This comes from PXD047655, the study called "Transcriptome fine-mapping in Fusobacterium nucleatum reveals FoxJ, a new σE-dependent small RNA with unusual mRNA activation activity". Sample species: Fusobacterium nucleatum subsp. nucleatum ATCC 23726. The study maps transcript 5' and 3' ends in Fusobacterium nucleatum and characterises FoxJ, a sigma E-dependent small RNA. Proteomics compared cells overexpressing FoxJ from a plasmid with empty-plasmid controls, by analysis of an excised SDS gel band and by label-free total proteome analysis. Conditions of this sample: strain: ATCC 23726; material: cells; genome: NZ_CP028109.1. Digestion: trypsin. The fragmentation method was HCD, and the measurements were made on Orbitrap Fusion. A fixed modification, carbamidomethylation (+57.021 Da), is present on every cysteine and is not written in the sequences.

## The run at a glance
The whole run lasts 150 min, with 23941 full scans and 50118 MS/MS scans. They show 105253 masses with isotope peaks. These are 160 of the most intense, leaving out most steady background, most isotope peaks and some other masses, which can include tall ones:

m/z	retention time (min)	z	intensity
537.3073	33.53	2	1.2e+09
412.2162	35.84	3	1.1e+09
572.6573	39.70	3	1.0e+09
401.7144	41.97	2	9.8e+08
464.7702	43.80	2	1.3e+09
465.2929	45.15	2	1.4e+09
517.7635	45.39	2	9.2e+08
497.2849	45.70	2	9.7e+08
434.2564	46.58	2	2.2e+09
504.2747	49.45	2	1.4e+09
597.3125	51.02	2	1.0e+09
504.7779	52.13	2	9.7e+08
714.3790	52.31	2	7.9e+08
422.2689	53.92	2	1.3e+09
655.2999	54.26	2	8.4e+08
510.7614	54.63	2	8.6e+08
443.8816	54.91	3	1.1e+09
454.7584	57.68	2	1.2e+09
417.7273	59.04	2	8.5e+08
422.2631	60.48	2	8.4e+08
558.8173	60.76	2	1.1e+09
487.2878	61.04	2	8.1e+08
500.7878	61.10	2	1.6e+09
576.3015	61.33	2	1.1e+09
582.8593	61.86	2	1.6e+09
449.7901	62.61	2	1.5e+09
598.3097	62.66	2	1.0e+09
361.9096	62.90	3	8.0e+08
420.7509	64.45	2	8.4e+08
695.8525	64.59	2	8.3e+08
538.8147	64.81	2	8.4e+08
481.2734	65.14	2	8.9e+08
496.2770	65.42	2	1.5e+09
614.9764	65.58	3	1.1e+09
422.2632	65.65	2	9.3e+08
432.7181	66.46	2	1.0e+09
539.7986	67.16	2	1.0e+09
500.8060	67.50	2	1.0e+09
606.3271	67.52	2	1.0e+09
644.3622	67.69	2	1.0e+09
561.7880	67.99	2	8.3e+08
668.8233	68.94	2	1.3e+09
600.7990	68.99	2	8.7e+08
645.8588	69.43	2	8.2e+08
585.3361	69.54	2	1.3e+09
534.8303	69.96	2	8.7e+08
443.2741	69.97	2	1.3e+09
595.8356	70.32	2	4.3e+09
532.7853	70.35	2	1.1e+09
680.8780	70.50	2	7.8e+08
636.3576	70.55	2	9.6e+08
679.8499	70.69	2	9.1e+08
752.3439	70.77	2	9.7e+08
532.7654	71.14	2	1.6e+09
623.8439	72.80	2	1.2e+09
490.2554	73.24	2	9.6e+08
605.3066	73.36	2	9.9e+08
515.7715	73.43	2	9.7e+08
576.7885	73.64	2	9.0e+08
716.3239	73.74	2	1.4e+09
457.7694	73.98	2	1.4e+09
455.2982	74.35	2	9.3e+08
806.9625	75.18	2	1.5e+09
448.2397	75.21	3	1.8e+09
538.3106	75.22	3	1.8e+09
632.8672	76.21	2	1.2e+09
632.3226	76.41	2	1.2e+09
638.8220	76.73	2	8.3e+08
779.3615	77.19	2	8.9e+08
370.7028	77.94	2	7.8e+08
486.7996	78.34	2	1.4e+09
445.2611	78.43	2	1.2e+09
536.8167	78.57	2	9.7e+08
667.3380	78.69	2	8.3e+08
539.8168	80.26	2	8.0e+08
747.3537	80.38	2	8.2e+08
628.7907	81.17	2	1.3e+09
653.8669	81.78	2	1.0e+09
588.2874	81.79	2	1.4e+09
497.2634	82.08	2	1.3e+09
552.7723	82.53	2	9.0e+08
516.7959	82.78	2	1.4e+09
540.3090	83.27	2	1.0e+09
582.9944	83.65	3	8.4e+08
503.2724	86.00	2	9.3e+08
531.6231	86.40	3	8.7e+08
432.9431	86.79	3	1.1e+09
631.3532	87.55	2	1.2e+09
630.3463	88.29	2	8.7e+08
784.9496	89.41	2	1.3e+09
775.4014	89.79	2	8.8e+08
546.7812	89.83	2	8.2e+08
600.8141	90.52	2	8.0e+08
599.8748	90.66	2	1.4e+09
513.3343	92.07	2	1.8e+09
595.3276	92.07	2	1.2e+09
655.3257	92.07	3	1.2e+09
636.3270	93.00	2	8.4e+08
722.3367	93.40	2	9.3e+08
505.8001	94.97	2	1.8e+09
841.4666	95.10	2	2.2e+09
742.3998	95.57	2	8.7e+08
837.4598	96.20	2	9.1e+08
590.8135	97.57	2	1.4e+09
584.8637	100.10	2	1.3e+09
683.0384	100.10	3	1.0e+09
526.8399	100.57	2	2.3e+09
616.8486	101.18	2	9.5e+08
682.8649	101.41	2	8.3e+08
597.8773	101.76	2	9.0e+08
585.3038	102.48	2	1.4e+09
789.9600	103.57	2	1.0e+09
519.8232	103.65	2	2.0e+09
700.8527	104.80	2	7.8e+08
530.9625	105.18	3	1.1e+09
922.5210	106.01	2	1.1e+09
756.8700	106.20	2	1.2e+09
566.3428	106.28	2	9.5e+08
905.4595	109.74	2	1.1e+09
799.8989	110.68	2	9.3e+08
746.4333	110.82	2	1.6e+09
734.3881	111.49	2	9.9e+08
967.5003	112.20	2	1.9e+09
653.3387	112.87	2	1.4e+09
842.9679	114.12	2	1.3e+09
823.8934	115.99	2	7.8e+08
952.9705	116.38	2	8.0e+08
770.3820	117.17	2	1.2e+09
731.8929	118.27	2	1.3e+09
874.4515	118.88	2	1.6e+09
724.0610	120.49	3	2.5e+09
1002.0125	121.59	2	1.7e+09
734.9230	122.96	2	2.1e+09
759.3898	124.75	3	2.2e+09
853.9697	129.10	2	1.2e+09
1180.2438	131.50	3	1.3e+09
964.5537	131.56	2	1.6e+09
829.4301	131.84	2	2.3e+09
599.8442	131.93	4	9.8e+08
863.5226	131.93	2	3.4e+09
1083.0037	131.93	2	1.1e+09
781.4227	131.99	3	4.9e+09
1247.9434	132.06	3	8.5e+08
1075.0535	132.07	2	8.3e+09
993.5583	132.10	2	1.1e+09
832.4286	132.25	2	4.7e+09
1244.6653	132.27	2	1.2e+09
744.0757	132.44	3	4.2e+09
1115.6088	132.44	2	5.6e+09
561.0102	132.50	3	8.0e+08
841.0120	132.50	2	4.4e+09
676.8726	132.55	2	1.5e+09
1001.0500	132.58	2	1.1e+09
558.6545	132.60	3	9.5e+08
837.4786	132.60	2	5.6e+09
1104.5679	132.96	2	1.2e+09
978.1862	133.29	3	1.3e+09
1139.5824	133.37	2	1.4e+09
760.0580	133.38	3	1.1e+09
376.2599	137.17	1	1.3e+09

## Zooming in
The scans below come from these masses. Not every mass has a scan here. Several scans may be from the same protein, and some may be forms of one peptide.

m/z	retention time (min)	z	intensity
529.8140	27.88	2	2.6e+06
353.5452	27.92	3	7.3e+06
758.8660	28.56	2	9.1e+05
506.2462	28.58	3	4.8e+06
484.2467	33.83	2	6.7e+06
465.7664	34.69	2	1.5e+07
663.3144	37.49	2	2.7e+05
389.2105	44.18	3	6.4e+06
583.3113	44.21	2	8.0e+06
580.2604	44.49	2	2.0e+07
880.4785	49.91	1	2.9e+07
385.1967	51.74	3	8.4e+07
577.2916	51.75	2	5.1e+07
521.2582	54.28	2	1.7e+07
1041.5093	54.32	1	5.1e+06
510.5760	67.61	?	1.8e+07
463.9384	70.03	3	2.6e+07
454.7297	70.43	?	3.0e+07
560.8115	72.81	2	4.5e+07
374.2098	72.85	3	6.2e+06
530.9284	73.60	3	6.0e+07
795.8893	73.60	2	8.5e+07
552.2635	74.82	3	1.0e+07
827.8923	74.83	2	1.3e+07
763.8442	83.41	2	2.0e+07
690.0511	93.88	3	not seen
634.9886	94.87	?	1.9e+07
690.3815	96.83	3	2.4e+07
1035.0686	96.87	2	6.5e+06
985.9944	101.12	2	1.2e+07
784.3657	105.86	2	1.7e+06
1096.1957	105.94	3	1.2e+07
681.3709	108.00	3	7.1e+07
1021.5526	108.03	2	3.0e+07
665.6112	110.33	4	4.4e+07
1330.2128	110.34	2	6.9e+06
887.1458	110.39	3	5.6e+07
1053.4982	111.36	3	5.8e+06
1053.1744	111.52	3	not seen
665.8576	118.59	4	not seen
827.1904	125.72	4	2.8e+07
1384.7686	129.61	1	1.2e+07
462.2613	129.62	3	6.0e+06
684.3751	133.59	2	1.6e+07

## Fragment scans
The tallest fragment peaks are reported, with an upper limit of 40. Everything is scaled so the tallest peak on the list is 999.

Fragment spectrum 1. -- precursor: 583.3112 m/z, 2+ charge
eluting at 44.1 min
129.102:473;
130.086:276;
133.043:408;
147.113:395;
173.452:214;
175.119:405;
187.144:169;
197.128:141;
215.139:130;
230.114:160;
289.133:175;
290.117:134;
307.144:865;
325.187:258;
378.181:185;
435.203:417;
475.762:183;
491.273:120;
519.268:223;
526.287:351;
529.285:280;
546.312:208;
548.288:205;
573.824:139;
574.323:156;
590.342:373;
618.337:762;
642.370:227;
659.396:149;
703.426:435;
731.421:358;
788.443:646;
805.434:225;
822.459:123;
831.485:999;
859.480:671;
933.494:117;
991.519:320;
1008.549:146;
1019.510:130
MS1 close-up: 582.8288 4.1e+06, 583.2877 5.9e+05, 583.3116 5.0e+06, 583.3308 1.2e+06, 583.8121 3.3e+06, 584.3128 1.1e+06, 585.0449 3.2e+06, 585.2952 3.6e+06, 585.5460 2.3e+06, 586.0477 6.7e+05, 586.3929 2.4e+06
Matched peaks:
147.11	y1
307.14	y2
378.18	y3
435.20	y4
548.29	y5
519.27	b5
618.34	b6
731.42	b7
788.44	b8
859.48	b9
1019.51	b10
129.10	y1-H2O
130.09	y1-NH3
289.13	y2-H2O
290.12	y2-NH3
491.27	a5
590.34	a6
703.43	a7
831.49	a9
991.52	a10
133.04	Imm-C(cam)
Plausible peptides:
1) ARGAYVIGACK (prob. 0.99)
Protein: a variant or close relative of Glutamine--fructose-6-phosphate aminotransferase [isomerizing] (glmS, Q8RG65)

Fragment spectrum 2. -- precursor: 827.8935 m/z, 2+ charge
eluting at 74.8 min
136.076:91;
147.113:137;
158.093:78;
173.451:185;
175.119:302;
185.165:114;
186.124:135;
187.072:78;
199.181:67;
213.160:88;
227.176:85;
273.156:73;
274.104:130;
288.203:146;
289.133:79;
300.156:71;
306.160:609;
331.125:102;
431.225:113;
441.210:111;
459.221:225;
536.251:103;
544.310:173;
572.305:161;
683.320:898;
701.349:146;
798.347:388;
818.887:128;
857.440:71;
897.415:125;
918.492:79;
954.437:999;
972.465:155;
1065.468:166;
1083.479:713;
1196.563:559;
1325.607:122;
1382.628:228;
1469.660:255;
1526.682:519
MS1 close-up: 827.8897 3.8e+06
Matched peaks:
175.12	y1
306.16	y2
536.25	y4
683.32	y5
798.35	y6
897.42	y7
954.44	y8
1083.48	y9
1196.56	y10
1325.61	y11
1382.63	y12
1469.66	y13
1526.68	y14
186.12	b2
273.16	b3
459.22	b5
572.31	b6
701.35	b7
857.44	b9
972.47	b10
158.09	y1-NH3
289.13	y2-NH3
1065.47	y9-H2O
441.21	b5-H2O
431.23	a5
544.31	a6
818.89	p-H2O²⁺
187.07	internal GE
274.10	internal SGE
300.16	internal GEL
331.13	internal GSGE
Plausible peptides:
1) KGSGELEGVDFTEMR (prob. 0.99)
Protein: Probable transcriptional regulatory protein FN1661 (FN1661, Q8RIE0)

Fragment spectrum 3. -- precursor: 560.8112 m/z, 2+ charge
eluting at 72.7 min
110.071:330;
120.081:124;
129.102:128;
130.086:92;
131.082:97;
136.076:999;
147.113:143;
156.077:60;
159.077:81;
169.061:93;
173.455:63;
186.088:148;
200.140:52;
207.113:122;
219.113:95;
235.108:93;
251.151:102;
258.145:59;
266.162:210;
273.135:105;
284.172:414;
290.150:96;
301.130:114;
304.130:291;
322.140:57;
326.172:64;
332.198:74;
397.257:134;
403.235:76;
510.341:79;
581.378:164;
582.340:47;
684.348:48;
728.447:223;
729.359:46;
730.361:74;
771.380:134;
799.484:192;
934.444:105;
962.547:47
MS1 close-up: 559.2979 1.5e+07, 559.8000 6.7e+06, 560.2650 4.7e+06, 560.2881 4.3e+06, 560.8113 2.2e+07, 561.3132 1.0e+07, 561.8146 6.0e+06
Matched peaks:
147.11	y1
284.17	y2
397.26	y3
510.34	y4
581.38	y5
728.45	y6
799.48	y7
962.55	y8
159.08	b2
322.14	b3
129.10	y1-H2O
130.09	y1-NH3
266.16	y2-H2O
304.13	b3-H2O
131.08	a2
207.11	internal YA-CO
219.11	internal AF
235.11	internal YA
251.15	internal IH
290.15	internal AFA
332.20	internal FAI
403.24	internal AFAI
110.07	Imm-H
120.08	Imm-F
136.08	Imm-Y
Plausible peptides:
1) GTYAFAIIHK (prob. 0.99)
Protein: Glutamine--fructose-6-phosphate aminotransferase [isomerizing] (glmS, Q8RG65)

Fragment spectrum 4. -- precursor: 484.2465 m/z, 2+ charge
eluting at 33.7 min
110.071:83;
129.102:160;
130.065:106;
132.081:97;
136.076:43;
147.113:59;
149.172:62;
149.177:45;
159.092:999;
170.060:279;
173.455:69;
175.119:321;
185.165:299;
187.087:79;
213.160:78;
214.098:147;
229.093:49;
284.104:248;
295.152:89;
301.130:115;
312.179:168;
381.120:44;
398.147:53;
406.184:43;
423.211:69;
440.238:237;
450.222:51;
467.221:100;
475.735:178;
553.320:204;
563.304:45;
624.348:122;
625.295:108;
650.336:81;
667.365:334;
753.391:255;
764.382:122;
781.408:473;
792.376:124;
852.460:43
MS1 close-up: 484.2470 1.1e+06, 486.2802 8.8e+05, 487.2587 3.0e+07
Matched peaks:
175.12	y1
312.18	y2
440.24	y3
553.32	y4
667.37	y5
781.41	y6
301.13	b2
295.15	y2-NH3
423.21	y3-NH3
650.34	y5-NH3
764.38	y6-NH3
284.10	b2-NH3
398.15	b3-NH3
475.74	p-NH3²⁺
229.09	internal NN
110.07	Imm-H
159.09	Imm-W
Plausible peptides:
1) WNNIQHR (prob. 0.99)
Protein: Probable transcriptional regulatory protein FN1661 (FN1661, Q8RIE0)

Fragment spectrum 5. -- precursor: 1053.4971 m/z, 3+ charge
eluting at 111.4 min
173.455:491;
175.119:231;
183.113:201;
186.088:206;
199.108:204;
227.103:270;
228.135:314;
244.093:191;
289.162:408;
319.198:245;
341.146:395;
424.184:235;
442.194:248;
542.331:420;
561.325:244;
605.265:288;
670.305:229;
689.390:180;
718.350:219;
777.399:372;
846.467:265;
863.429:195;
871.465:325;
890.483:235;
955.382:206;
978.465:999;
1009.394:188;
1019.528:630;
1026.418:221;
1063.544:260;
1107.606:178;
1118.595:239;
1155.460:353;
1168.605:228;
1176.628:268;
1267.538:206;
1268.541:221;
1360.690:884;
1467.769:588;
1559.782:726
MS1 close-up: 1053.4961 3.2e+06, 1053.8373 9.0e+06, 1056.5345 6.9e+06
Matched peaks:
319.20	y3
561.33	y5
777.40	y7
890.48	y8
1019.53	y9
1118.60	y10
1559.78	y14
186.09	b2
955.38	b8
1026.42	b9
1155.46	b10
1268.54	b11
1009.39	b9-NH3
341.15	internal PEN
442.19	internal PENT
670.31	internal PENTVE
Plausible peptides:
1) NAGYQYEEAEISMIPENTVEITDLETAK (prob. 0.90)
Protein: Probable transcriptional regulatory protein FN1661 (FN1661, Q8RIE0)

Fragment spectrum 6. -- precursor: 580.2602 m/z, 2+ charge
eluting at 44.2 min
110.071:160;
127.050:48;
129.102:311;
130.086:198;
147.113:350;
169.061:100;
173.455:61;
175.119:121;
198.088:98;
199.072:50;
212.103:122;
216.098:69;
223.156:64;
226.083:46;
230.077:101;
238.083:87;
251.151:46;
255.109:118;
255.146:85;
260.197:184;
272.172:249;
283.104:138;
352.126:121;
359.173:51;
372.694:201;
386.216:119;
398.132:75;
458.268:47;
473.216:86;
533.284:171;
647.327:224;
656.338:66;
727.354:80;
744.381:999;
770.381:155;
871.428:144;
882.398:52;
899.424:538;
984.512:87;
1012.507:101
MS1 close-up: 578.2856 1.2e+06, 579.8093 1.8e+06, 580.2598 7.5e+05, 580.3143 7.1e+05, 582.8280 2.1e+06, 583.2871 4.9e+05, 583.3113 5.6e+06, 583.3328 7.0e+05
Matched peaks:
175.12	y1
272.17	y2
386.22	y3
533.28	y4
647.33	y5
744.38	y6
372.69	y6²⁺
255.15	y2-NH3
727.35	y6-NH3
169.06	b2-H2O
226.08	b3-H2O
283.10	b4-H2O
398.13	b5-H2O
216.10	a3
212.10	internal PN
230.08	internal GGD
359.17	internal PNF
473.22	internal PNFN
Plausible peptides:
1) EGGGDPNFNPR (prob. 0.99)
Protein: Probable transcriptional regulatory protein FN1661 (FN1661, Q8RIE0)

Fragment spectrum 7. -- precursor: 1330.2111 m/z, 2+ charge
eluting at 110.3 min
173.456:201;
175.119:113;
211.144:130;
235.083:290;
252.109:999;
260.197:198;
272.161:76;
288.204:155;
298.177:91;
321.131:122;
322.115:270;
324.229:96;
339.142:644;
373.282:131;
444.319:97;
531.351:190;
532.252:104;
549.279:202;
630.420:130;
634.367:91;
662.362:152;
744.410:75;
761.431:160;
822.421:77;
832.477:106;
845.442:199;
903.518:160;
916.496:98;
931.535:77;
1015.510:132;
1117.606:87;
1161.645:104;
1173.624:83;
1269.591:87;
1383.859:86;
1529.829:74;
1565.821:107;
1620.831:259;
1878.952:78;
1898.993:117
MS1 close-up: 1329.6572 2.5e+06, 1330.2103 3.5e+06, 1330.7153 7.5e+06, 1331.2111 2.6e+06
Matched peaks:
260.20	y2
373.28	y3
444.32	y4
531.35	y5
630.42	y6
832.48	y8
903.52	y9
1898.99	y18
252.11	b2
339.14	b3
549.28	b5
662.36	b6
761.43	b7
931.54	b9
1117.61	b11
822.42	b15²⁺
1015.51	b19²⁺
235.08	b2-NH3
321.13	b3-H2O
322.12	b3-NH3
532.25	b5-NH3
744.41	b7-NH3
634.37	a6
211.14	internal PL
272.16	internal IAS
298.18	internal SPL
324.23	internal PLI
Plausible peptides:
1) NHSPLIVGLGEHQNFIASDVSAILK (prob. 0.99)
Protein: Glutamine--fructose-6-phosphate aminotransferase [isomerizing] (glmS, Q8RG65)

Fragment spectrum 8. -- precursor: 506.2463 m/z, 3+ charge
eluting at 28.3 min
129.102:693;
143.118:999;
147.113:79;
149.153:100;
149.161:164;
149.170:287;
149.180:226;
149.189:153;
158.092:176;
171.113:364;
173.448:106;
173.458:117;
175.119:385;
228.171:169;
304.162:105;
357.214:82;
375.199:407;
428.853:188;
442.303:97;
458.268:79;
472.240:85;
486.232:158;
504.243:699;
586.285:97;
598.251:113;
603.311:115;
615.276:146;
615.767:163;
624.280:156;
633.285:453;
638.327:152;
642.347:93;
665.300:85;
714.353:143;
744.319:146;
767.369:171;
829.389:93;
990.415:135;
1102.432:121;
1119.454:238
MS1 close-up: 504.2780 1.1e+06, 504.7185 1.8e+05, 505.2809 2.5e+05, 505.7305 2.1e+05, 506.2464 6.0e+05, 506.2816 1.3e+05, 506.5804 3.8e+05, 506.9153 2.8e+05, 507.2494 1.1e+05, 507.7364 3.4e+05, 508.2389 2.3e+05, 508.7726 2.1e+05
Matched peaks:
175.12	y1
304.16	y2
375.20	y3
504.24	y4
633.29	y5
990.42	y8
1119.45	y9
624.28	y10²⁺
171.11	b2
642.35	b6
158.09	y1-NH3
486.23	y4-H2O
615.28	y5-H2O
744.32	y6-NH3
1102.43	y9-NH3
615.77	y10-NH3²⁺
665.30	y11-NH3²⁺
143.12	a2
228.17	internal VK
357.21	internal VKE
472.24	internal VKED
Plausible peptides:
1) AVVKEDNQEEAER (prob. 0.99)
Protein: Sodium pump decarboxylase, gamma subunit (HMPREF0397_0763, D5RC28)

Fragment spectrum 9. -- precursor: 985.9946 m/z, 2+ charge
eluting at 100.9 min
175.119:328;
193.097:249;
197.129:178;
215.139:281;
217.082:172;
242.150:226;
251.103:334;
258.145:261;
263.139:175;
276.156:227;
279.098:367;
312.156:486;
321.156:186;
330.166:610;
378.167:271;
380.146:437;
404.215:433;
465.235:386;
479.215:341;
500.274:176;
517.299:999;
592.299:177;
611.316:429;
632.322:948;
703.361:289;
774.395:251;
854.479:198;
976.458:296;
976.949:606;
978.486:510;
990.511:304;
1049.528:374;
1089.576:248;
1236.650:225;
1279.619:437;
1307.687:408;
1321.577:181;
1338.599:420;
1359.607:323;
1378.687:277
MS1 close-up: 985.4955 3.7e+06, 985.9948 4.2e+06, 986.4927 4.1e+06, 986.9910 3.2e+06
Matched peaks:
276.16	y2
517.30	y4
990.51	y9
1089.58	y10
1236.65	y11
1307.69	y12
258.15	y2-H2O
500.27	y4-NH3
193.10	a2
242.15	internal AGI
Plausible peptides:
1) GYDSAGIAFVTDSGIQIEK (prob. 0.90)
Protein: Glutamine--fructose-6-phosphate aminotransferase [isomerizing] (glmS, Q8RG65)
Probably mixed in: RPIEDYTSFNDFFYR (2+), giving y1 175.12, b5 611.32, y4 632.32, b11 1338.60, y10 1359.61

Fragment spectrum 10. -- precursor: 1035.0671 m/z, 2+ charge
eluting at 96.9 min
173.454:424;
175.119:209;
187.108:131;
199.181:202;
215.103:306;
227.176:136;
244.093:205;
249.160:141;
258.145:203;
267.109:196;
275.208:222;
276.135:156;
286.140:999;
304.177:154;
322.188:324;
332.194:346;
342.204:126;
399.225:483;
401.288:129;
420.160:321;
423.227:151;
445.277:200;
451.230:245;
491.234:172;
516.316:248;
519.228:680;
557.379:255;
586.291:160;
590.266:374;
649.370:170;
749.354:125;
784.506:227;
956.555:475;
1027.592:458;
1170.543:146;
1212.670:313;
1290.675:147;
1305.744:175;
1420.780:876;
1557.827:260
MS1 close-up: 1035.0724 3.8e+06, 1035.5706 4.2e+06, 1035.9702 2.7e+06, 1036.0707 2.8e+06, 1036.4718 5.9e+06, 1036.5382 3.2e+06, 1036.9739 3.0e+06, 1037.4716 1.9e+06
Matched peaks:
275.21	y2
1305.74	y11
1420.78	y12
1557.83	y13
215.10	b2
286.14	b3
399.23	b4
649.37	b6
1290.68	b12
187.11	a2
258.15	a3
342.20	internal VEI
Plausible peptides:
1) DVALIHN[+0.9840]GIIENYVEIKK (prob. 0.85)
Protein: Glutamine--fructose-6-phosphate aminotransferase [isomerizing] (glmS, Q8RG65)

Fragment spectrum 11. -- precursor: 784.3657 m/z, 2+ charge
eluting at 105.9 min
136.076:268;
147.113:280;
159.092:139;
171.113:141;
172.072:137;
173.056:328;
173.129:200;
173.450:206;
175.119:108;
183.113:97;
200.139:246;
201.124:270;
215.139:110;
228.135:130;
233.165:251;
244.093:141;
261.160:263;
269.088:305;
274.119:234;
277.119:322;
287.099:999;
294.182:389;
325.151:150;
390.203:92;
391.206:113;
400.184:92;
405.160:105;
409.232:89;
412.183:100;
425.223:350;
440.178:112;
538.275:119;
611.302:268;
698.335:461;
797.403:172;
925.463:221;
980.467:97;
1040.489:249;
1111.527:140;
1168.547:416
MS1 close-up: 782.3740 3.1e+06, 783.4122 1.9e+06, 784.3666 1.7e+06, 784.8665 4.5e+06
Matched peaks:
147.11	y1
294.18	y2
425.22	y3
611.30	y4
698.34	y5
797.40	y6
925.46	y8
1040.49	y9
1111.53	y10
1168.55	y11
173.06	b2
287.10	b3
400.18	b4
269.09	b3-H2O
440.18	b5-NH3
171.11	internal LG
172.07	internal GN
200.14	internal NL-CO
228.14	internal NL
244.09	internal GAD
274.12	internal SW
405.16	internal SWM
159.09	Imm-W
Plausible peptides:
1) DGNLGADGAVSWMFK (prob. 0.99)
Protein: Probable transcriptional regulatory protein FN1661 (FN1661, Q8RIE0)

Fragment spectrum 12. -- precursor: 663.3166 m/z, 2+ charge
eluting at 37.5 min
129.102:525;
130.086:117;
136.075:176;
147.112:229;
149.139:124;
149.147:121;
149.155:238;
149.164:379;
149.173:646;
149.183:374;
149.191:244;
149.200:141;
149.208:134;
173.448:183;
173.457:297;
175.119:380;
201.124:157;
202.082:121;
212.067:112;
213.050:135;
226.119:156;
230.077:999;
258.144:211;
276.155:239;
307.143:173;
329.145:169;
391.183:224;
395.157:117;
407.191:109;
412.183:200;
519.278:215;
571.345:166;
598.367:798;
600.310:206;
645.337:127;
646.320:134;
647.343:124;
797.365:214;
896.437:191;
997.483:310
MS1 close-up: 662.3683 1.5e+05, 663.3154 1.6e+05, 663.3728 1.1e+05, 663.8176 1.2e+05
Matched peaks:
147.11	y1
276.16	y2
391.18	y3
519.28	y4
797.37	y6
896.44	y7
997.48	y8
230.08	b2
329.15	b3
129.10	y1-H2O
130.09	y1-NH3
258.14	y2-H2O
212.07	b2-H2O
213.05	b2-NH3
412.18	b4-H2O
202.08	a2
407.19	internal YDK
136.08	Imm-Y
Plausible peptides:
1) DNVTVYDKDEK (prob. 0.99)
Protein: Glutamine--fructose-6-phosphate aminotransferase [isomerizing] (glmS, Q8RG65)

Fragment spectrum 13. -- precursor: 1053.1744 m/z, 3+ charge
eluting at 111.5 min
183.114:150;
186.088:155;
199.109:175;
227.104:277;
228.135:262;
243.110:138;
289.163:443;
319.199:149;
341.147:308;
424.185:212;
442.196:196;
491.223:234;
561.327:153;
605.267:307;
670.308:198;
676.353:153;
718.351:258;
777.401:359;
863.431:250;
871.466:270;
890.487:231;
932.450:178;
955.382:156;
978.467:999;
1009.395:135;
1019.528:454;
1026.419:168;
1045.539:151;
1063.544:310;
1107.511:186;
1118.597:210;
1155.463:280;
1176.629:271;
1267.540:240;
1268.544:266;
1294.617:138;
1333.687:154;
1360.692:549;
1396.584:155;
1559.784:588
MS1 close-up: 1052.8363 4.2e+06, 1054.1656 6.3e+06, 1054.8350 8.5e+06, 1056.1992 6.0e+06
Matched peaks:
319.20	y3
561.33	y5
676.35	y6
777.40	y7
890.49	y8
186.09	b2
243.11	b3
955.38	b8
1026.42	b9
1155.46	b10
1268.54	b11
1009.40	b9-NH3
341.15	internal PEN
442.20	internal PENT
Plausible peptides:
1) NAGYQYEEAEISMIPENTVQITDLETAK (prob. 0.90)
Protein: a variant or close relative of Probable transcriptional regulatory protein FN1661 (FN1661, Q8RIE0)

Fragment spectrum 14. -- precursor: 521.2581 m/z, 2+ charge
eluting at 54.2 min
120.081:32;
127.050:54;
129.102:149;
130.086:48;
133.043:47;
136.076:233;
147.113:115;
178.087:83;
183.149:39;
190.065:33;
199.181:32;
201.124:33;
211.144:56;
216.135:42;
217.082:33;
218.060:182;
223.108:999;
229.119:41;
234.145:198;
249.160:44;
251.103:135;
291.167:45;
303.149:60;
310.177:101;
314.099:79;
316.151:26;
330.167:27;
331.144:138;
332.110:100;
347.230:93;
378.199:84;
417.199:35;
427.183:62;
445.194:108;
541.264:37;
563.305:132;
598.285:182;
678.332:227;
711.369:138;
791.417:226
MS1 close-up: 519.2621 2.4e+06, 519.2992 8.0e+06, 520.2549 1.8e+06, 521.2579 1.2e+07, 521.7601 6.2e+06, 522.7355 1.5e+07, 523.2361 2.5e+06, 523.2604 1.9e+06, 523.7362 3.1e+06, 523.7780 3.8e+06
Matched peaks:
147.11	y1
234.15	y2
291.17	y3
378.20	y4
541.26	y5
598.29	y6
711.37	y7
218.06	b2
331.14	b3
129.10	y1-H2O
130.09	y1-NH3
216.14	y2-H2O
133.04	a1
190.07	a2
303.15	a3
136.08	Imm-Y
Plausible peptides:
1) CGIIGYSGSK (prob. 0.99)
Protein: Glutamine--fructose-6-phosphate aminotransferase [isomerizing] (glmS, Q8RG65)

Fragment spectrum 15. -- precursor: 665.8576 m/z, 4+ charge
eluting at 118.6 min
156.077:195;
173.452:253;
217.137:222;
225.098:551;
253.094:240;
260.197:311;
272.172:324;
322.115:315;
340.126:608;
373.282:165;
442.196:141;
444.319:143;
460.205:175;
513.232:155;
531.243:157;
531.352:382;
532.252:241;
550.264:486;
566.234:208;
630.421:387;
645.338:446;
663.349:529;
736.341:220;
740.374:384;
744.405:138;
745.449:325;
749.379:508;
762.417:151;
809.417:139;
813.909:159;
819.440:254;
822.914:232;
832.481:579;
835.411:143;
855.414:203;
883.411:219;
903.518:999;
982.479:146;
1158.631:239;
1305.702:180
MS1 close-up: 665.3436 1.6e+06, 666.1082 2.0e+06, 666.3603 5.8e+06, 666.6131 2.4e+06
Against scan 7, the neutral mass is about 0.99 Da heavier. Recurring here: that scan's y2, y3, y4, y5, y6, y8 and y9. Moved by the same mass, divided by the ion's charge: scan 7's b3 to 340.13, b5 to 550.26, b6 to 663.35, b7 to 762.42, b15²⁺ to 822.91.
Matched peaks:
260.20	y2
373.28	y3
444.32	y4
531.35	y5
630.42	y6
745.45	y7
832.48	y8
903.52	y9
253.09	b2
340.13	b3
550.26	b5
663.35	b6
762.42	b7
819.44	b8
749.38	b14²⁺
822.91	b15²⁺
322.12	b3-H2O
532.25	b5-H2O
645.34	b6-H2O
744.41	b7-H2O
740.37	b14-H2O²⁺
813.91	b15-H2O²⁺
225.10	a2
Plausible peptides:
1) N[+0.9840]HSPLIVGLGEHQNFIASDVSAILK (prob. 0.99)
Protein: Glutamine--fructose-6-phosphate aminotransferase [isomerizing] (glmS, Q8RG65)

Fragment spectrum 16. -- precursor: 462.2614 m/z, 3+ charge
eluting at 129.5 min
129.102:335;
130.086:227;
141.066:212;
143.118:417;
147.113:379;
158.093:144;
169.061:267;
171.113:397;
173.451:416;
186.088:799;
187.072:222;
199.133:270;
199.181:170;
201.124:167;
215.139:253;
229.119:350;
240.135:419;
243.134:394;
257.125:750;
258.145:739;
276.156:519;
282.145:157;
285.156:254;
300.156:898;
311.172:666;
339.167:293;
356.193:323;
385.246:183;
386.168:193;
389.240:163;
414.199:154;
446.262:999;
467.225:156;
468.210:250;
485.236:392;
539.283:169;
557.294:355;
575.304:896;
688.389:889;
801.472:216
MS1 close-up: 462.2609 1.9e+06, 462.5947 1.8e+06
Matched peaks:
147.11	y1
276.16	y2
389.24	y3
446.26	y4
575.30	y5
688.39	y6
801.47	y7
186.09	b2
257.13	b3
356.19	b4
485.24	b5
129.10	y1-H2O
130.09	y1-NH3
258.15	y2-H2O
557.29	y5-H2O
169.06	b2-NH3
339.17	b4-NH3
467.23	b5-H2O
468.21	b5-NH3
158.09	a2
143.12	internal AV-CO
171.11	internal AV
187.07	internal EG
201.12	internal VE-CO
215.14	internal LE-CO
229.12	internal VE
243.13	internal LE
282.15	internal AVE-H2O
285.16	internal NAV
300.16	internal AVE
414.20	internal NAVE
Plausible peptides:
1) ANAVEVLLEGLEK (prob. 0.99)
Protein: Glutamine--fructose-6-phosphate aminotransferase [isomerizing] (glmS, Q8RG65)

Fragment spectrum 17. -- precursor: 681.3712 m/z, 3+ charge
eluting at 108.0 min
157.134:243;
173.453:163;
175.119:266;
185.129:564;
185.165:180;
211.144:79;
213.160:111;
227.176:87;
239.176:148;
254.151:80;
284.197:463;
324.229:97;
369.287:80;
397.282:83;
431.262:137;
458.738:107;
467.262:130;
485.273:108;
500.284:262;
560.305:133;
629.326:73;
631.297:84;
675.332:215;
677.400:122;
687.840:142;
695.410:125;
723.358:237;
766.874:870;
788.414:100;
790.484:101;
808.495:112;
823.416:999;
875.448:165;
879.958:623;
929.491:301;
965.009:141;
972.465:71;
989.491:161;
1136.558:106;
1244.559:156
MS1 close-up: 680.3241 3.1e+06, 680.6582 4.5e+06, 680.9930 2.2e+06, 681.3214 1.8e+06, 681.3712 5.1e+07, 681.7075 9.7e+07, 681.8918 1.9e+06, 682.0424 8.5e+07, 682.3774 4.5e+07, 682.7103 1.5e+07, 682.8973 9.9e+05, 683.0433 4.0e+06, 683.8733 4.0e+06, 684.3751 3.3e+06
Matched peaks:
175.12	y1
500.28	y4
629.33	y5
458.74	y7²⁺
631.30	y10²⁺
687.84	y11²⁺
723.36	y12²⁺
766.87	y13²⁺
823.42	y14²⁺
879.96	y15²⁺
929.49	y16²⁺
965.01	y17²⁺
185.13	b2
284.20	b3
397.28	b4
1244.56	y10-NH3
157.13	a2
369.29	a4
185.17	internal VI-CO
213.16	internal VI
227.18	internal II
Plausible peptides:
1) LAVIISAISEEMREPVER (prob. 0.99)
Protein: Sodium pump decarboxylase, gamma subunit (HMPREF0397_0763, D5RC28)
Probably mixed in: ENKLPIIVFNSLDEGNLK (3+), giving y4 431.26, b4 485.27, y5 560.31, y6 675.33, b6 695.41, y7 788.41, b7 808.50, y8 875.45, y9 989.49, y10 1136.56

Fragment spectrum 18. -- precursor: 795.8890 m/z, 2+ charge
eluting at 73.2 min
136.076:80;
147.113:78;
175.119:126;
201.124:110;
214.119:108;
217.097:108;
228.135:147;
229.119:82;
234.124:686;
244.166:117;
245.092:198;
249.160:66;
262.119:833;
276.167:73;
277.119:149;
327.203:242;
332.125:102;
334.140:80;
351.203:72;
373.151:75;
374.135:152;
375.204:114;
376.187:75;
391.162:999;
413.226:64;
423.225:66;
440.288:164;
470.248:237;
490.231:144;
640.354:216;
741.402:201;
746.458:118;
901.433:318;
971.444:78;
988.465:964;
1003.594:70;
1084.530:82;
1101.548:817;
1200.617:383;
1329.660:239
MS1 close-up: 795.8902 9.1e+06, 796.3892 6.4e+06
Matched peaks:
175.12	y1
276.17	y2
413.23	y3
470.25	y4
640.35	y6
741.40	y7
901.43	y8
988.47	y9
1101.55	y10
1200.62	y11
1329.66	y12
262.12	b2
391.16	b3
490.23	b4
971.44	y9-NH3
1084.53	y10-NH3
245.09	b2-NH3
373.15	b3-H2O
374.14	b3-NH3
234.12	a2
201.12	internal LS
228.14	internal GIG
229.12	internal EV
277.12	internal FE
376.19	internal FEV
Plausible peptides:
1) NFEVLSCTGIGHTR (prob. 0.99)
Protein: Glutamine--fructose-6-phosphate aminotransferase [isomerizing] (glmS, Q8RG65)

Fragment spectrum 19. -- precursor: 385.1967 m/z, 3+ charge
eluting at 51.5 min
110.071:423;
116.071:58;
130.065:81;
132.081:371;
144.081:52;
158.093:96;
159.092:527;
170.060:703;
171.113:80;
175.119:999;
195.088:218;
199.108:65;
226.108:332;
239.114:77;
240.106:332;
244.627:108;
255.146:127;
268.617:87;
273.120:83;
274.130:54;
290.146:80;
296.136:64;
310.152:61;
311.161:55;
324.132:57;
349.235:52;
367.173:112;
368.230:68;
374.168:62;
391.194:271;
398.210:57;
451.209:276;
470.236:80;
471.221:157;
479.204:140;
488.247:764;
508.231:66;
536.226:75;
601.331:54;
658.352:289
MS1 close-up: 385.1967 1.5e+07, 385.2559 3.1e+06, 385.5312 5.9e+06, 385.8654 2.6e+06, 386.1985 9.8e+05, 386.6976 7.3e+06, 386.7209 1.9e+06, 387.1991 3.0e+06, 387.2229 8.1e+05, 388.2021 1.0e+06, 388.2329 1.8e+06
Matched peaks:
175.12	y1
290.15	y2
391.19	y3
488.25	y4
244.63	y4²⁺
601.33	y5
658.35	y6
398.21	y7²⁺
158.09	y1-NH3
273.12	y2-NH3
374.17	y3-NH3
470.24	y4-H2O
471.22	y4-NH3
171.11	internal GI
195.09	internal HG
199.11	internal PT
239.11	internal TH
296.14	internal THG
310.15	internal ATH
367.17	internal ATHG
110.07	Imm-H
159.09	Imm-W
Plausible peptides:
1) WATHGIPTDR (prob. 0.99)
Protein: Glutamine--fructose-6-phosphate aminotransferase [isomerizing] (glmS, Q8RG65)

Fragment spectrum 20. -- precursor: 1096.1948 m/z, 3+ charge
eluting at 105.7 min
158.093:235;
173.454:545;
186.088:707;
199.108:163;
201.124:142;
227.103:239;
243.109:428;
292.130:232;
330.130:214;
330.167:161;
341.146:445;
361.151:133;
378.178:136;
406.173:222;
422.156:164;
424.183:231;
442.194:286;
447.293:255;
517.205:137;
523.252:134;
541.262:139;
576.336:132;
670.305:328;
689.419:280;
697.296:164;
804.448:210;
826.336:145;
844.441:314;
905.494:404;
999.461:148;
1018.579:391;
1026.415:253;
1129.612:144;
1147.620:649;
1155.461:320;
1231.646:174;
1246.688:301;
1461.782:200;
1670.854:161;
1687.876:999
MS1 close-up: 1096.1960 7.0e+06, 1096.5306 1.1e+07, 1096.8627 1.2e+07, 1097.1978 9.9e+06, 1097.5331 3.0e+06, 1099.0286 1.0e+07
Against scan 5, the neutral mass is about 128.09 Da heavier. Shared peaks include scan 5's b2, b9 and b10. Shifted by that mass: that scan's y3 to 447.29 (y4 here), y5 to 689.42 (y6 here), y7 to 905.49 (y8 here), y8 to 1018.58 (y9 here), y9 to 1147.62 (y10 here).
Matched peaks:
447.29	y4
576.34	y5
689.42	y6
804.45	y7
905.49	y8
1018.58	y9
1147.62	y10
1246.69	y11
1461.78	y13
1687.88	y15
844.44	y15²⁺
186.09	b2
243.11	b3
406.17	b4
697.30	b6
826.34	b7
1026.42	b9
1155.46	b10
1129.61	y10-H2O
1670.85	y15-NH3
517.21	b5-NH3
158.09	a2
378.18	a4
199.11	internal PE-CO
201.12	internal IS
227.10	internal PE
292.13	internal YQ
330.13	internal EEA
330.17	internal EIS
341.15	internal PEN
422.16	internal YEE
442.19	internal PENT
541.26	internal PENTV
670.31	internal PENTVE
Plausible peptides:
1) NAGYQYEEAEISMIPENTVEITDLETAKK (prob. 0.99)
Protein: Probable transcriptional regulatory protein FN1661 (FN1661, Q8RIE0)

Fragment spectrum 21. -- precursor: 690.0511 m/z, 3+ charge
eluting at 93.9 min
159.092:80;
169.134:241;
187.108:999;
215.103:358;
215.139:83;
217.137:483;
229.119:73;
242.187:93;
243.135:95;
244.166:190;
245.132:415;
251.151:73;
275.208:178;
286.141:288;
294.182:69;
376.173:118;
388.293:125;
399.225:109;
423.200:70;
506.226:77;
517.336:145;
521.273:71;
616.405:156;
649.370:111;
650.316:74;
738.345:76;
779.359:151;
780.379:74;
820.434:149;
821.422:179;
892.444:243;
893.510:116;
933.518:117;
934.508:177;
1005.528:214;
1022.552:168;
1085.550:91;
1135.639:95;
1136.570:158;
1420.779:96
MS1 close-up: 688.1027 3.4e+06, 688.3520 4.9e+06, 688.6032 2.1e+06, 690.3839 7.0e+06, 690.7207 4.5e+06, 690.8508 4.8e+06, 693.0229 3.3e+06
Compared with scan 10, this peptide measures about 0.99 Da lighter. Recurring here: scan 10's b2, b3, b4, b6 and y2.
Matched peaks:
275.21	y2
388.29	y3
517.34	y4
616.41	y5
893.51	y7
1022.55	y8
1135.64	y9
215.10	b2
286.14	b3
399.23	b4
649.37	b6
820.43	b8
933.52	b9
1005.53	y8-NH3
187.11	a2
215.14	internal IE-CO
229.12	internal VE
242.19	internal IK
243.14	internal IE
251.15	internal IH
506.23	internal ENYV
Plausible peptides:
1) DVALIHNGIIENYVEIKK (prob. 0.99)
Protein: Glutamine--fructose-6-phosphate aminotransferase [isomerizing] (glmS, Q8RG65)

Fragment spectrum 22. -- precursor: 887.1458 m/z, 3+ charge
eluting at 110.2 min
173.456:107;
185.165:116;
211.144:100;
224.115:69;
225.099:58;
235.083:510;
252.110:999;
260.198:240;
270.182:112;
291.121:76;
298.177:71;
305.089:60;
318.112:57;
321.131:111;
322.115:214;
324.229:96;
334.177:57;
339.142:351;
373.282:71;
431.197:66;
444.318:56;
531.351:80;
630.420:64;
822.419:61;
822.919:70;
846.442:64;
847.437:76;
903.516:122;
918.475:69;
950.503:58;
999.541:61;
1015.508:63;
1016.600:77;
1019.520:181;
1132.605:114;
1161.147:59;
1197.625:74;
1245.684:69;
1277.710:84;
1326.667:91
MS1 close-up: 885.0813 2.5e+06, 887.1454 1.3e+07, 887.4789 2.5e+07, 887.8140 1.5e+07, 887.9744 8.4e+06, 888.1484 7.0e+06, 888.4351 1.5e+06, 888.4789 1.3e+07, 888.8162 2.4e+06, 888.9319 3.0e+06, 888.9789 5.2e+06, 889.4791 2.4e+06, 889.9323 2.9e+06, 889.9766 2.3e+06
The same neutral mass as scan 7, in a different charge state and at about the same time. Shared peaks include scan 7's b15²⁺, b19²⁺, y2, y3, y4, y5, y6 and y9.
Matched peaks:
260.20	y2
373.28	y3
444.32	y4
531.35	y5
630.42	y6
903.52	y9
1016.60	y10
1277.71	y12
999.54	y19²⁺
1161.15	y22²⁺
252.11	b2
339.14	b3
822.42	b15²⁺
1015.51	b19²⁺
235.08	b2-NH3
321.13	b3-H2O
322.12	b3-NH3
224.12	a2
211.14	internal PL
225.10	internal HS
298.18	internal SPL
324.23	internal PLI
822.92	b15²⁺ isotope
Plausible peptides:
1) NHSPLIVGLGEHQNFIASDVSAILK (prob. 0.90)
Protein: Glutamine--fructose-6-phosphate aminotransferase [isomerizing] (glmS, Q8RG65)
Probably mixed in: VIGMELITACQAIDLK (2+), giving b3 270.18, y7 847.44, y8 918.48, y9 1019.52, y10 1132.61, y11 1245.68

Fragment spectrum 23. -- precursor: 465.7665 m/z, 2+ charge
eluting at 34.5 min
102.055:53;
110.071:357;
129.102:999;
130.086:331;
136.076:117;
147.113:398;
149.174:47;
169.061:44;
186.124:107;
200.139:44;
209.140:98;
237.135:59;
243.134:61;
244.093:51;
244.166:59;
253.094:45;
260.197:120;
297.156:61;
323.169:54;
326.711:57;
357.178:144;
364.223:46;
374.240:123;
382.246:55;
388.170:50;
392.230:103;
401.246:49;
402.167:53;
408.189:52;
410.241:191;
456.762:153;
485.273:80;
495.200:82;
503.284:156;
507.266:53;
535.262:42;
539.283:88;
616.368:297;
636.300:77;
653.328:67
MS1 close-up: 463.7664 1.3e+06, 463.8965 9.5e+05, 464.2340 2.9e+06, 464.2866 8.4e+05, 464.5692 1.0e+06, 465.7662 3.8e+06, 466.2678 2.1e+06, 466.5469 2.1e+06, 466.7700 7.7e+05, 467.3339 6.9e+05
Matched peaks:
147.11	y1
260.20	y2
374.24	y3
503.28	y4
616.37	y5
401.25	y7²⁺
129.10	y1-H2O
130.09	y1-NH3
485.27	y4-H2O
364.22	y6-NH3²⁺
169.06	b2-H2O
297.16	b3-H2O
410.24	b4-H2O
539.28	b5-H2O
653.33	b6-H2O
102.06	a1
456.76	p-H2O²⁺
186.12	internal GK
243.13	internal LE
244.09	internal EN
357.18	internal LEN
Plausible peptides:
1) EGKLENLK (prob. 0.99)
Protein: Glutamine--fructose-6-phosphate aminotransferase [isomerizing] (glmS, Q8RG65)

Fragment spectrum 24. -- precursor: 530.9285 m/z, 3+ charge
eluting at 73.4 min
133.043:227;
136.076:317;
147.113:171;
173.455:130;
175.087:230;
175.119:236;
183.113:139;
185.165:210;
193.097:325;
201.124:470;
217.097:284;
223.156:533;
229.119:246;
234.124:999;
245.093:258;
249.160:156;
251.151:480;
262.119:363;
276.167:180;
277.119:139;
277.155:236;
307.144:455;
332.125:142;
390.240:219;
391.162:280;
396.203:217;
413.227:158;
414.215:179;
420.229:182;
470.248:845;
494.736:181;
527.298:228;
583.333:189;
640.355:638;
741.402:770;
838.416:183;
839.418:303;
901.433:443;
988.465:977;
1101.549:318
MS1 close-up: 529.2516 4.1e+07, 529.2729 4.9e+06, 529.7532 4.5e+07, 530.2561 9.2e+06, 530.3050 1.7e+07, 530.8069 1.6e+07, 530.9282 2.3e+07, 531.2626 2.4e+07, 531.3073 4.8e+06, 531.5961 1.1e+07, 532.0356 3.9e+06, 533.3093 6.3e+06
The same neutral mass as scan 18, at another charge and at about the same time. The peaks in common include that scan's y2, y3, y4, y6, y7, y8, y9 and y10.
Matched peaks:
175.12	y1
276.17	y2
413.23	y3
470.25	y4
583.33	y5
640.36	y6
741.40	y7
901.43	y8
988.47	y9
494.74	y9²⁺
1101.55	y10
262.12	b2
391.16	b3
396.20	y3-NH3
245.09	b2-NH3
234.12	a2
183.11	internal LS-H2O
201.12	internal LS
229.12	internal EV
277.12	internal FE
133.04	Imm-C(cam)
Plausible peptides:
1) NFEVLSCTGIGHTR (prob. 0.99)
Protein: Glutamine--fructose-6-phosphate aminotransferase [isomerizing] (glmS, Q8RG65)

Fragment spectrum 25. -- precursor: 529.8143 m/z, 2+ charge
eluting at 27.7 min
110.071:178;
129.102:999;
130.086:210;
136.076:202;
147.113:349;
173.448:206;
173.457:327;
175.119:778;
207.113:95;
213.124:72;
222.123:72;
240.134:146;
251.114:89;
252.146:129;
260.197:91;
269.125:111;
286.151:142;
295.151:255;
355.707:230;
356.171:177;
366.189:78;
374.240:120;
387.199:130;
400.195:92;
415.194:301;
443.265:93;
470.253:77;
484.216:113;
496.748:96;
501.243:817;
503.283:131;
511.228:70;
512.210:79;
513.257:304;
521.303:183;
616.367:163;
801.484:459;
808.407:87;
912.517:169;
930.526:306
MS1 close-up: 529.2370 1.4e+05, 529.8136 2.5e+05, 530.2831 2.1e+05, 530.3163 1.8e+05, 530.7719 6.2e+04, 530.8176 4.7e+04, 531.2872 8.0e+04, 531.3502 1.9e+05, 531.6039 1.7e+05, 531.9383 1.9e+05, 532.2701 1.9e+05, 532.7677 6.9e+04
Compared with scan 23, the neutral mass is about 128.10 Da heavier. Shared peaks include that scan's y1, y2, y3, y4 and y5.
Matched peaks:
147.11	y1
260.20	y2
374.24	y3
503.28	y4
252.15	y4²⁺
616.37	y5
801.48	y7
930.53	y8
443.27	b4
912.52	b8
129.10	y1-H2O
130.09	y1-NH3
240.13	b2-H2O
521.30	p-NH3²⁺
Plausible peptides:
1) KEGKLENLK (prob. 0.99)
Protein: Glutamine--fructose-6-phosphate aminotransferase [isomerizing] (glmS, Q8RG65)

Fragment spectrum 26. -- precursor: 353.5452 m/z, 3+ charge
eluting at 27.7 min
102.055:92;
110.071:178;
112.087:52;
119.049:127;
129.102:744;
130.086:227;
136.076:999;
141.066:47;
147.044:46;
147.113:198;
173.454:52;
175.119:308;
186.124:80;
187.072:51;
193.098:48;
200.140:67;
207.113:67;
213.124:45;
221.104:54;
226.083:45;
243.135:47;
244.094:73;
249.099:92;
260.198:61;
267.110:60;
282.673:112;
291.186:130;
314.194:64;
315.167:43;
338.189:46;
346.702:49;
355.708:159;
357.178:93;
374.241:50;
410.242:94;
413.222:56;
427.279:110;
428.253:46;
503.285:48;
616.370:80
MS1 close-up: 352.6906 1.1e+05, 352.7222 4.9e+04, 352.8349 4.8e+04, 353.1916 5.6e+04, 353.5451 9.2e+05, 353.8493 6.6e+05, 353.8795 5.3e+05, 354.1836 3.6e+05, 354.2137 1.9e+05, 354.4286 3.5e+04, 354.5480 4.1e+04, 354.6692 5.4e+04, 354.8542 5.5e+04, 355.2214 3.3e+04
The same neutral mass as scan 25, in a different charge state and at about the same time. Recurring here: scan 25's y1, y2, y3, y4 and y5.
Matched peaks:
147.11	y1
260.20	y2
374.24	y3
503.29	y4
616.37	y5
315.17	b3
129.10	y1-H2O
130.09	y1-NH3
102.06	Imm-E
Plausible peptides:
1) KEGKLENLK (prob. 0.90)
Protein: Glutamine--fructose-6-phosphate aminotransferase [isomerizing] (glmS, Q8RG65)

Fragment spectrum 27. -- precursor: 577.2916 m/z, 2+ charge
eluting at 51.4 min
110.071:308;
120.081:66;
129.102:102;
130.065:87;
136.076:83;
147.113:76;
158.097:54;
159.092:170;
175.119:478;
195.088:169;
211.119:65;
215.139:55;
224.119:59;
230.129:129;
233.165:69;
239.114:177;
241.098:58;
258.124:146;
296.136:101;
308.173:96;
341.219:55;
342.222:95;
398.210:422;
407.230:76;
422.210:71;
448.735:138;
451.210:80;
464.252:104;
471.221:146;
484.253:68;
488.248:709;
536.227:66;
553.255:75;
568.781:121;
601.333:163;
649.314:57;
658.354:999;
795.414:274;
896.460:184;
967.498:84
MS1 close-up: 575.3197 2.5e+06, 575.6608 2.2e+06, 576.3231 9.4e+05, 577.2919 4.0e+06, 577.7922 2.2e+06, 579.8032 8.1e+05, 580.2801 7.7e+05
Same neutral mass as scan 19, at another charge and at about the same time. Shared peaks include scan 19's y1, y4, y5, y6 and y7²⁺.
Matched peaks:
175.12	y1
488.25	y4
601.33	y5
658.35	y6
795.41	y7
398.21	y7²⁺
896.46	y8
448.74	y8²⁺
967.50	y9
484.25	y9²⁺
258.12	b2
553.26	b5
471.22	y4-NH3
230.13	a2
568.78	p-NH3²⁺
195.09	internal HG
211.12	internal TH-CO
239.11	internal TH
296.14	internal THG
308.17	internal HGI
110.07	Imm-H
159.09	Imm-W
Plausible peptides:
1) WATHGIPTDR (prob. 0.99)
Protein: Glutamine--fructose-6-phosphate aminotransferase [isomerizing] (glmS, Q8RG65)

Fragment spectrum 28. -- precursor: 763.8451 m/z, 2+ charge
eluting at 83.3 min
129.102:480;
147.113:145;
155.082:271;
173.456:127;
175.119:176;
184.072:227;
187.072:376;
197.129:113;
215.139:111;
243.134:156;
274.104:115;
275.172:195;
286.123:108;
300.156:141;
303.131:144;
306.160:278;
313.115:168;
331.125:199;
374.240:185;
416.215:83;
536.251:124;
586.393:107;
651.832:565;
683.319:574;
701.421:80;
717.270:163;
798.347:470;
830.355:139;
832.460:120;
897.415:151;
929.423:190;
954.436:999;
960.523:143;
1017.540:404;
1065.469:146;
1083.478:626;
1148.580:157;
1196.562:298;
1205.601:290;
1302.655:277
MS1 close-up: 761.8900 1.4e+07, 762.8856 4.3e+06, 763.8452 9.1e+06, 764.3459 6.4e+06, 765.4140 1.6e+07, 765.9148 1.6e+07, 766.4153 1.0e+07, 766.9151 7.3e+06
Against scan 2, the neutral mass is about 128.10 Da lighter. Shared peaks include scan 2's y2, y4, y5, y6, y7, y8, y9 and y10. Shifted by that mass: scan 2's b5 to 331.13 (b4 here).
Matched peaks:
175.12	y1
306.16	y2
536.25	y4
683.32	y5
798.35	y6
897.42	y7
954.44	y8
1083.48	y9
1196.56	y10
331.13	b4
1065.47	y9-H2O
184.07	b3-H2O
313.12	b4-H2O
303.13	a4
187.07	internal GE
215.14	internal EL-CO
243.13	internal EL
274.10	internal SGE
300.16	internal GEL
Plausible peptides:
1) GSGELEGVDFTEMR (prob. 0.99)
Protein: Probable transcriptional regulatory protein FN1661 (FN1661, Q8RIE0)

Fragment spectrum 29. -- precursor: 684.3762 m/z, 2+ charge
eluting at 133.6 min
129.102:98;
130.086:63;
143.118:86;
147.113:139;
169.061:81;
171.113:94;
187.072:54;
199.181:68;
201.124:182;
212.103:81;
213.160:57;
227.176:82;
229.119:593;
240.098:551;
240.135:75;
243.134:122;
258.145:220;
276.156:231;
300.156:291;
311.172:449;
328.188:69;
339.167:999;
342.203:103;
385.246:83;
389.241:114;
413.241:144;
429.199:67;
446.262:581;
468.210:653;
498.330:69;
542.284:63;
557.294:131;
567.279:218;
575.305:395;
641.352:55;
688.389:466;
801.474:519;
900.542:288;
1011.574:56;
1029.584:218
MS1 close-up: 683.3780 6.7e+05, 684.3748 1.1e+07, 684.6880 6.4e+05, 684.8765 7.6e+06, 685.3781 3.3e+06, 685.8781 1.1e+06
Against scan 16, this peptide measures about 17.02 Da lighter. The peaks in common include scan 16's y1, y2, y3, y4, y5, y6 and y7. Shifted by that mass: scan 16's b2 to 169.06, b3 to 240.10, b4 to 339.17, b5 to 468.21.
Matched peaks:
147.11	y1
276.16	y2
389.24	y3
446.26	y4
575.31	y5
688.39	y6
801.47	y7
900.54	y8
1029.58	y9
169.06	b2
240.10	b3
339.17	b4
468.21	b5
567.28	b6
129.10	y1-H2O
130.09	y1-NH3
258.15	y2-H2O
557.29	y5-H2O
1011.57	y9-H2O
212.10	a3
311.17	a4
143.12	internal AV-CO
171.11	internal AV
187.07	internal EG
199.18	internal LL-CO
201.12	internal VE-CO
213.16	internal VL
227.18	internal LL
229.12	internal VE
243.13	internal LE
300.16	internal AVE
328.19	internal VEV
342.20	internal EVL
413.24	internal LLEG
429.20	internal EGLE
Plausible peptides:
1) AN[-17.0265]AVEVLLEGLEK (prob. 0.70)
Protein: Glutamine--fructose-6-phosphate aminotransferase [isomerizing] (glmS, Q8RG65), if the peptide is right

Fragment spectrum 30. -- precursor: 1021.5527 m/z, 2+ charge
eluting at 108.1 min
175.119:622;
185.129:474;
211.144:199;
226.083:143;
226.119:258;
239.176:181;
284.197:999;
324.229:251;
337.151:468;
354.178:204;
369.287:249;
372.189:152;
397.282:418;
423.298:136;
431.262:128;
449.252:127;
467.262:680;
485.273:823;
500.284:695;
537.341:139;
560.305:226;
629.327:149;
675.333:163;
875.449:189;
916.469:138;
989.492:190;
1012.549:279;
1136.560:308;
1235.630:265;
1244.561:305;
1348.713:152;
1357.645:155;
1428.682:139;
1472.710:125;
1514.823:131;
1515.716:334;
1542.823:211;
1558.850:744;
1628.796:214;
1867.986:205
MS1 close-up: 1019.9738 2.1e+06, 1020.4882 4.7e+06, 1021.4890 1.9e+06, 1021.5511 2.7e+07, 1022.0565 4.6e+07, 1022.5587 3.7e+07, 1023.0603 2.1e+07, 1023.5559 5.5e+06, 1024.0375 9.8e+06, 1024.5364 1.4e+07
The same neutral mass as scan 17, in a different charge state and at about the same time. The peaks in common include that scan's b2, b3, b4, y1, y4 and y5.
Matched peaks:
175.12	y1
500.28	y4
629.33	y5
916.47	y7
185.13	b2
284.20	b3
397.28	b4
1542.82	b14
1867.99	b17
1244.56	y10-NH3
1357.65	y11-NH3
1428.68	y12-NH3
1515.72	y13-NH3
1628.80	y14-NH3
369.29	a4
1514.82	a14
1012.55	p-H2O²⁺
Plausible peptides:
1) LAVIISAISEEMREPVER (prob. 0.90)
Protein: Sodium pump decarboxylase, gamma subunit (HMPREF0397_0763, D5RC28)
Probably mixed in: ENKLPIIVFNSLDEGNLK (2+), giving b3 372.19, y4 431.26, b4 485.27, y5 560.31, y6 675.33, y8 875.45, y9 989.49, y10 1136.56, y11 1235.63, y12 1348.71, y14 1558.85

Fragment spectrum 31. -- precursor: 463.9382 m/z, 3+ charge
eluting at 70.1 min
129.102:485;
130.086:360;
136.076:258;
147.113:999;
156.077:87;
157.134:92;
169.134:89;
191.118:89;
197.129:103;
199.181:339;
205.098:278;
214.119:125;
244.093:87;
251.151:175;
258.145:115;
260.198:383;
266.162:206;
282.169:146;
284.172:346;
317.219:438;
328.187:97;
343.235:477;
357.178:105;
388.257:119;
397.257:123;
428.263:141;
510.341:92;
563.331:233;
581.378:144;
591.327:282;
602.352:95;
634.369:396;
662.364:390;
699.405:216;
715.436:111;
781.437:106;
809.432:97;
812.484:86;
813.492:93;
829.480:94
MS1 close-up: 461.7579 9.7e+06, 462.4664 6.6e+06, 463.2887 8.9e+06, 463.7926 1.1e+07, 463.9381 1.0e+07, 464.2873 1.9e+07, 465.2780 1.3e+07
Against scan 3, the neutral mass is about 269.18 Da heavier. Shared peaks include that scan's y1, y2, y3, y4 and y5. Shifted by that mass: scan 3's b2 to 428.26 (b4 here), b3 to 591.33 (b5 here).
Matched peaks:
147.11	y1
284.17	y2
397.26	y3
510.34	y4
581.38	y5
428.26	b4
591.33	b5
662.36	b6
809.43	b7
129.10	y1-H2O
130.09	y1-NH3
266.16	y2-H2O
563.33	a5
634.37	a6
781.44	a7
136.08	Imm-Y
Plausible peptides:
1) IRGTYAFAIIHK (prob. 0.99)
Protein: Glutamine--fructose-6-phosphate aminotransferase [isomerizing] (glmS, Q8RG65)
Probably mixed in: VNLDVLQK (2+), giving b2 214.12, y3 388.26, y5 602.35, y6 715.44, y7 829.48

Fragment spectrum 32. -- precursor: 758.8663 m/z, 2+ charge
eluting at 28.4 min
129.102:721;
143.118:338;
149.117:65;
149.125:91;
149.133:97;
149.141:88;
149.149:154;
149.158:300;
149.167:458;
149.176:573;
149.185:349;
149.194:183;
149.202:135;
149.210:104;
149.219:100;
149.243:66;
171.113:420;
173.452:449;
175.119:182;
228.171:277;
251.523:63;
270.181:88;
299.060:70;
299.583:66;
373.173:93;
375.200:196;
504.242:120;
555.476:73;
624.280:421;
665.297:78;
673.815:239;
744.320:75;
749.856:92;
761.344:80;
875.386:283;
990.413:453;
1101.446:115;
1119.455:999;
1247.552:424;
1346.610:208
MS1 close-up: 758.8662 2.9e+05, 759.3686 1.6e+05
The same neutral mass as scan 8, in a different charge state and at about the same time. Recurring here: scan 8's b2, y1, y3, y4, y8, y9 and y10²⁺.
Matched peaks:
175.12	y1
375.20	y3
504.24	y4
761.34	y6
875.39	y7
990.41	y8
1119.46	y9
1247.55	y10
624.28	y10²⁺
1346.61	y11
673.82	y11²⁺
171.11	b2
270.18	b3
744.32	y6-NH3
1101.45	y9-H2O
665.30	y11-NH3²⁺
143.12	a2
749.86	p-H2O²⁺
228.17	internal VK
373.17	internal KED
Plausible peptides:
1) AVVKEDNQEEAER (prob. 0.99)
Protein: Sodium pump decarboxylase, gamma subunit (HMPREF0397_0763, D5RC28)

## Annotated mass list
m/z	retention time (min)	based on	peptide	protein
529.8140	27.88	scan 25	KEGKLENLK	glmS
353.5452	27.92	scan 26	KEGKLENLK	glmS
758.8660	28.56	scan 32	AVVKEDNQEEAER	Sodium pump decarboxylase, gamma subunit (D5RC28)
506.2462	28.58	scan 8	AVVKEDNQEEAER	Sodium pump decarboxylase, gamma subunit (D5RC28)
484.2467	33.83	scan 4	WNNIQHR	FN1661
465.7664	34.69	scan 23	EGKLENLK	glmS
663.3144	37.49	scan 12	DNVTVYDKDEK	glmS
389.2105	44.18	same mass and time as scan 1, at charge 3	ARGAYVIGACK	a variant or close relative of glmS
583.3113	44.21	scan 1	ARGAYVIGACK	a variant or close relative of glmS
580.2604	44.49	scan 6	EGGGDPNFNPR	FN1661
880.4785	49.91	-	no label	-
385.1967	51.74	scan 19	WATHGIPTDR	glmS
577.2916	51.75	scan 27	WATHGIPTDR	glmS
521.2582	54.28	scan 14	CGIIGYSGSK	glmS
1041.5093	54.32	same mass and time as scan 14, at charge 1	CGIIGYSGSK	glmS
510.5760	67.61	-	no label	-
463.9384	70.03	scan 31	IRGTYAFAIIHK	glmS
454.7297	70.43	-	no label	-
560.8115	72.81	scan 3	GTYAFAIIHK	glmS
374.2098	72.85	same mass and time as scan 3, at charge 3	GTYAFAIIHK	glmS
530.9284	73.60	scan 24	NFEVLSCTGIGHTR	glmS
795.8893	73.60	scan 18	NFEVLSCTGIGHTR	glmS
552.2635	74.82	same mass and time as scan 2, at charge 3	KGSGELEGVDFTEMR	FN1661
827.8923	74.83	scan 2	KGSGELEGVDFTEMR	FN1661
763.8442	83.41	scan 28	GSGELEGVDFTEMR	FN1661
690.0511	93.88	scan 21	DVALIHNGIIENYVEIKK	glmS
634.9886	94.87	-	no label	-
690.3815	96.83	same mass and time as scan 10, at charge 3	DVALIHN[+0.9840]GIIENYVEIKK	glmS
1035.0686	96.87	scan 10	DVALIHN[+0.9840]GIIENYVEIKK	glmS
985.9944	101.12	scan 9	GYDSAGIAFVTDSGIQIEK	glmS
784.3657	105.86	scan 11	DGNLGADGAVSWMFK	FN1661
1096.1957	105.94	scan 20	NAGYQYEEAEISMIPENTVEITDLETAKK	FN1661
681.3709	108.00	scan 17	LAVIISAISEEMREPVER	Sodium pump decarboxylase, gamma subunit (D5RC28)
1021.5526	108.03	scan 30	LAVIISAISEEMREPVER	Sodium pump decarboxylase, gamma subunit (D5RC28)
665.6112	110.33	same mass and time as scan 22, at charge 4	NHSPLIVGLGEHQNFIASDVSAILK	glmS
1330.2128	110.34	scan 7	NHSPLIVGLGEHQNFIASDVSAILK	glmS
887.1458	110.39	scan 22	NHSPLIVGLGEHQNFIASDVSAILK	glmS
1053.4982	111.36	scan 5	NAGYQYEEAEISMIPENTVEITDLETAK	FN1661
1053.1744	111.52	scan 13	NAGYQYEEAEISMIPENTVQITDLETAK	a variant or close relative of FN1661
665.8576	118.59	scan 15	N[+0.9840]HSPLIVGLGEHQNFIASDVSAILK	glmS
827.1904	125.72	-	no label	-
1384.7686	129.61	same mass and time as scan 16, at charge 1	ANAVEVLLEGLEK	glmS
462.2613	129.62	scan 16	ANAVEVLLEGLEK	glmS
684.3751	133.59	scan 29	AN[-17.0265]AVEVLLEGLEK (uncertain)	glmS, if the peptide is right

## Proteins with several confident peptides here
- Scans 1, 3, 7, 9, 10, 12, 14, 15, 16, 18, 19, 21, 22, 23, 24, 25, 26, 27 and 31: 13 peptides of Glutamine--fructose-6-phosphate aminotransferase [isomerizing] (glmS, Q8RG65) or of its close relatives. Scan 29 may belong here too.
- Scans 2, 4, 5, 6, 11, 13, 20 and 28: 8 peptides of Probable transcriptional regulatory protein FN1661 (FN1661, Q8RIE0) or of its close relatives.
- Scans 8, 17, 30 and 32: 2 peptides of Sodium pump decarboxylase, gamma subunit (HMPREF0397_0763, D5RC28). These scans cover residues 67-97 of its 106 residues.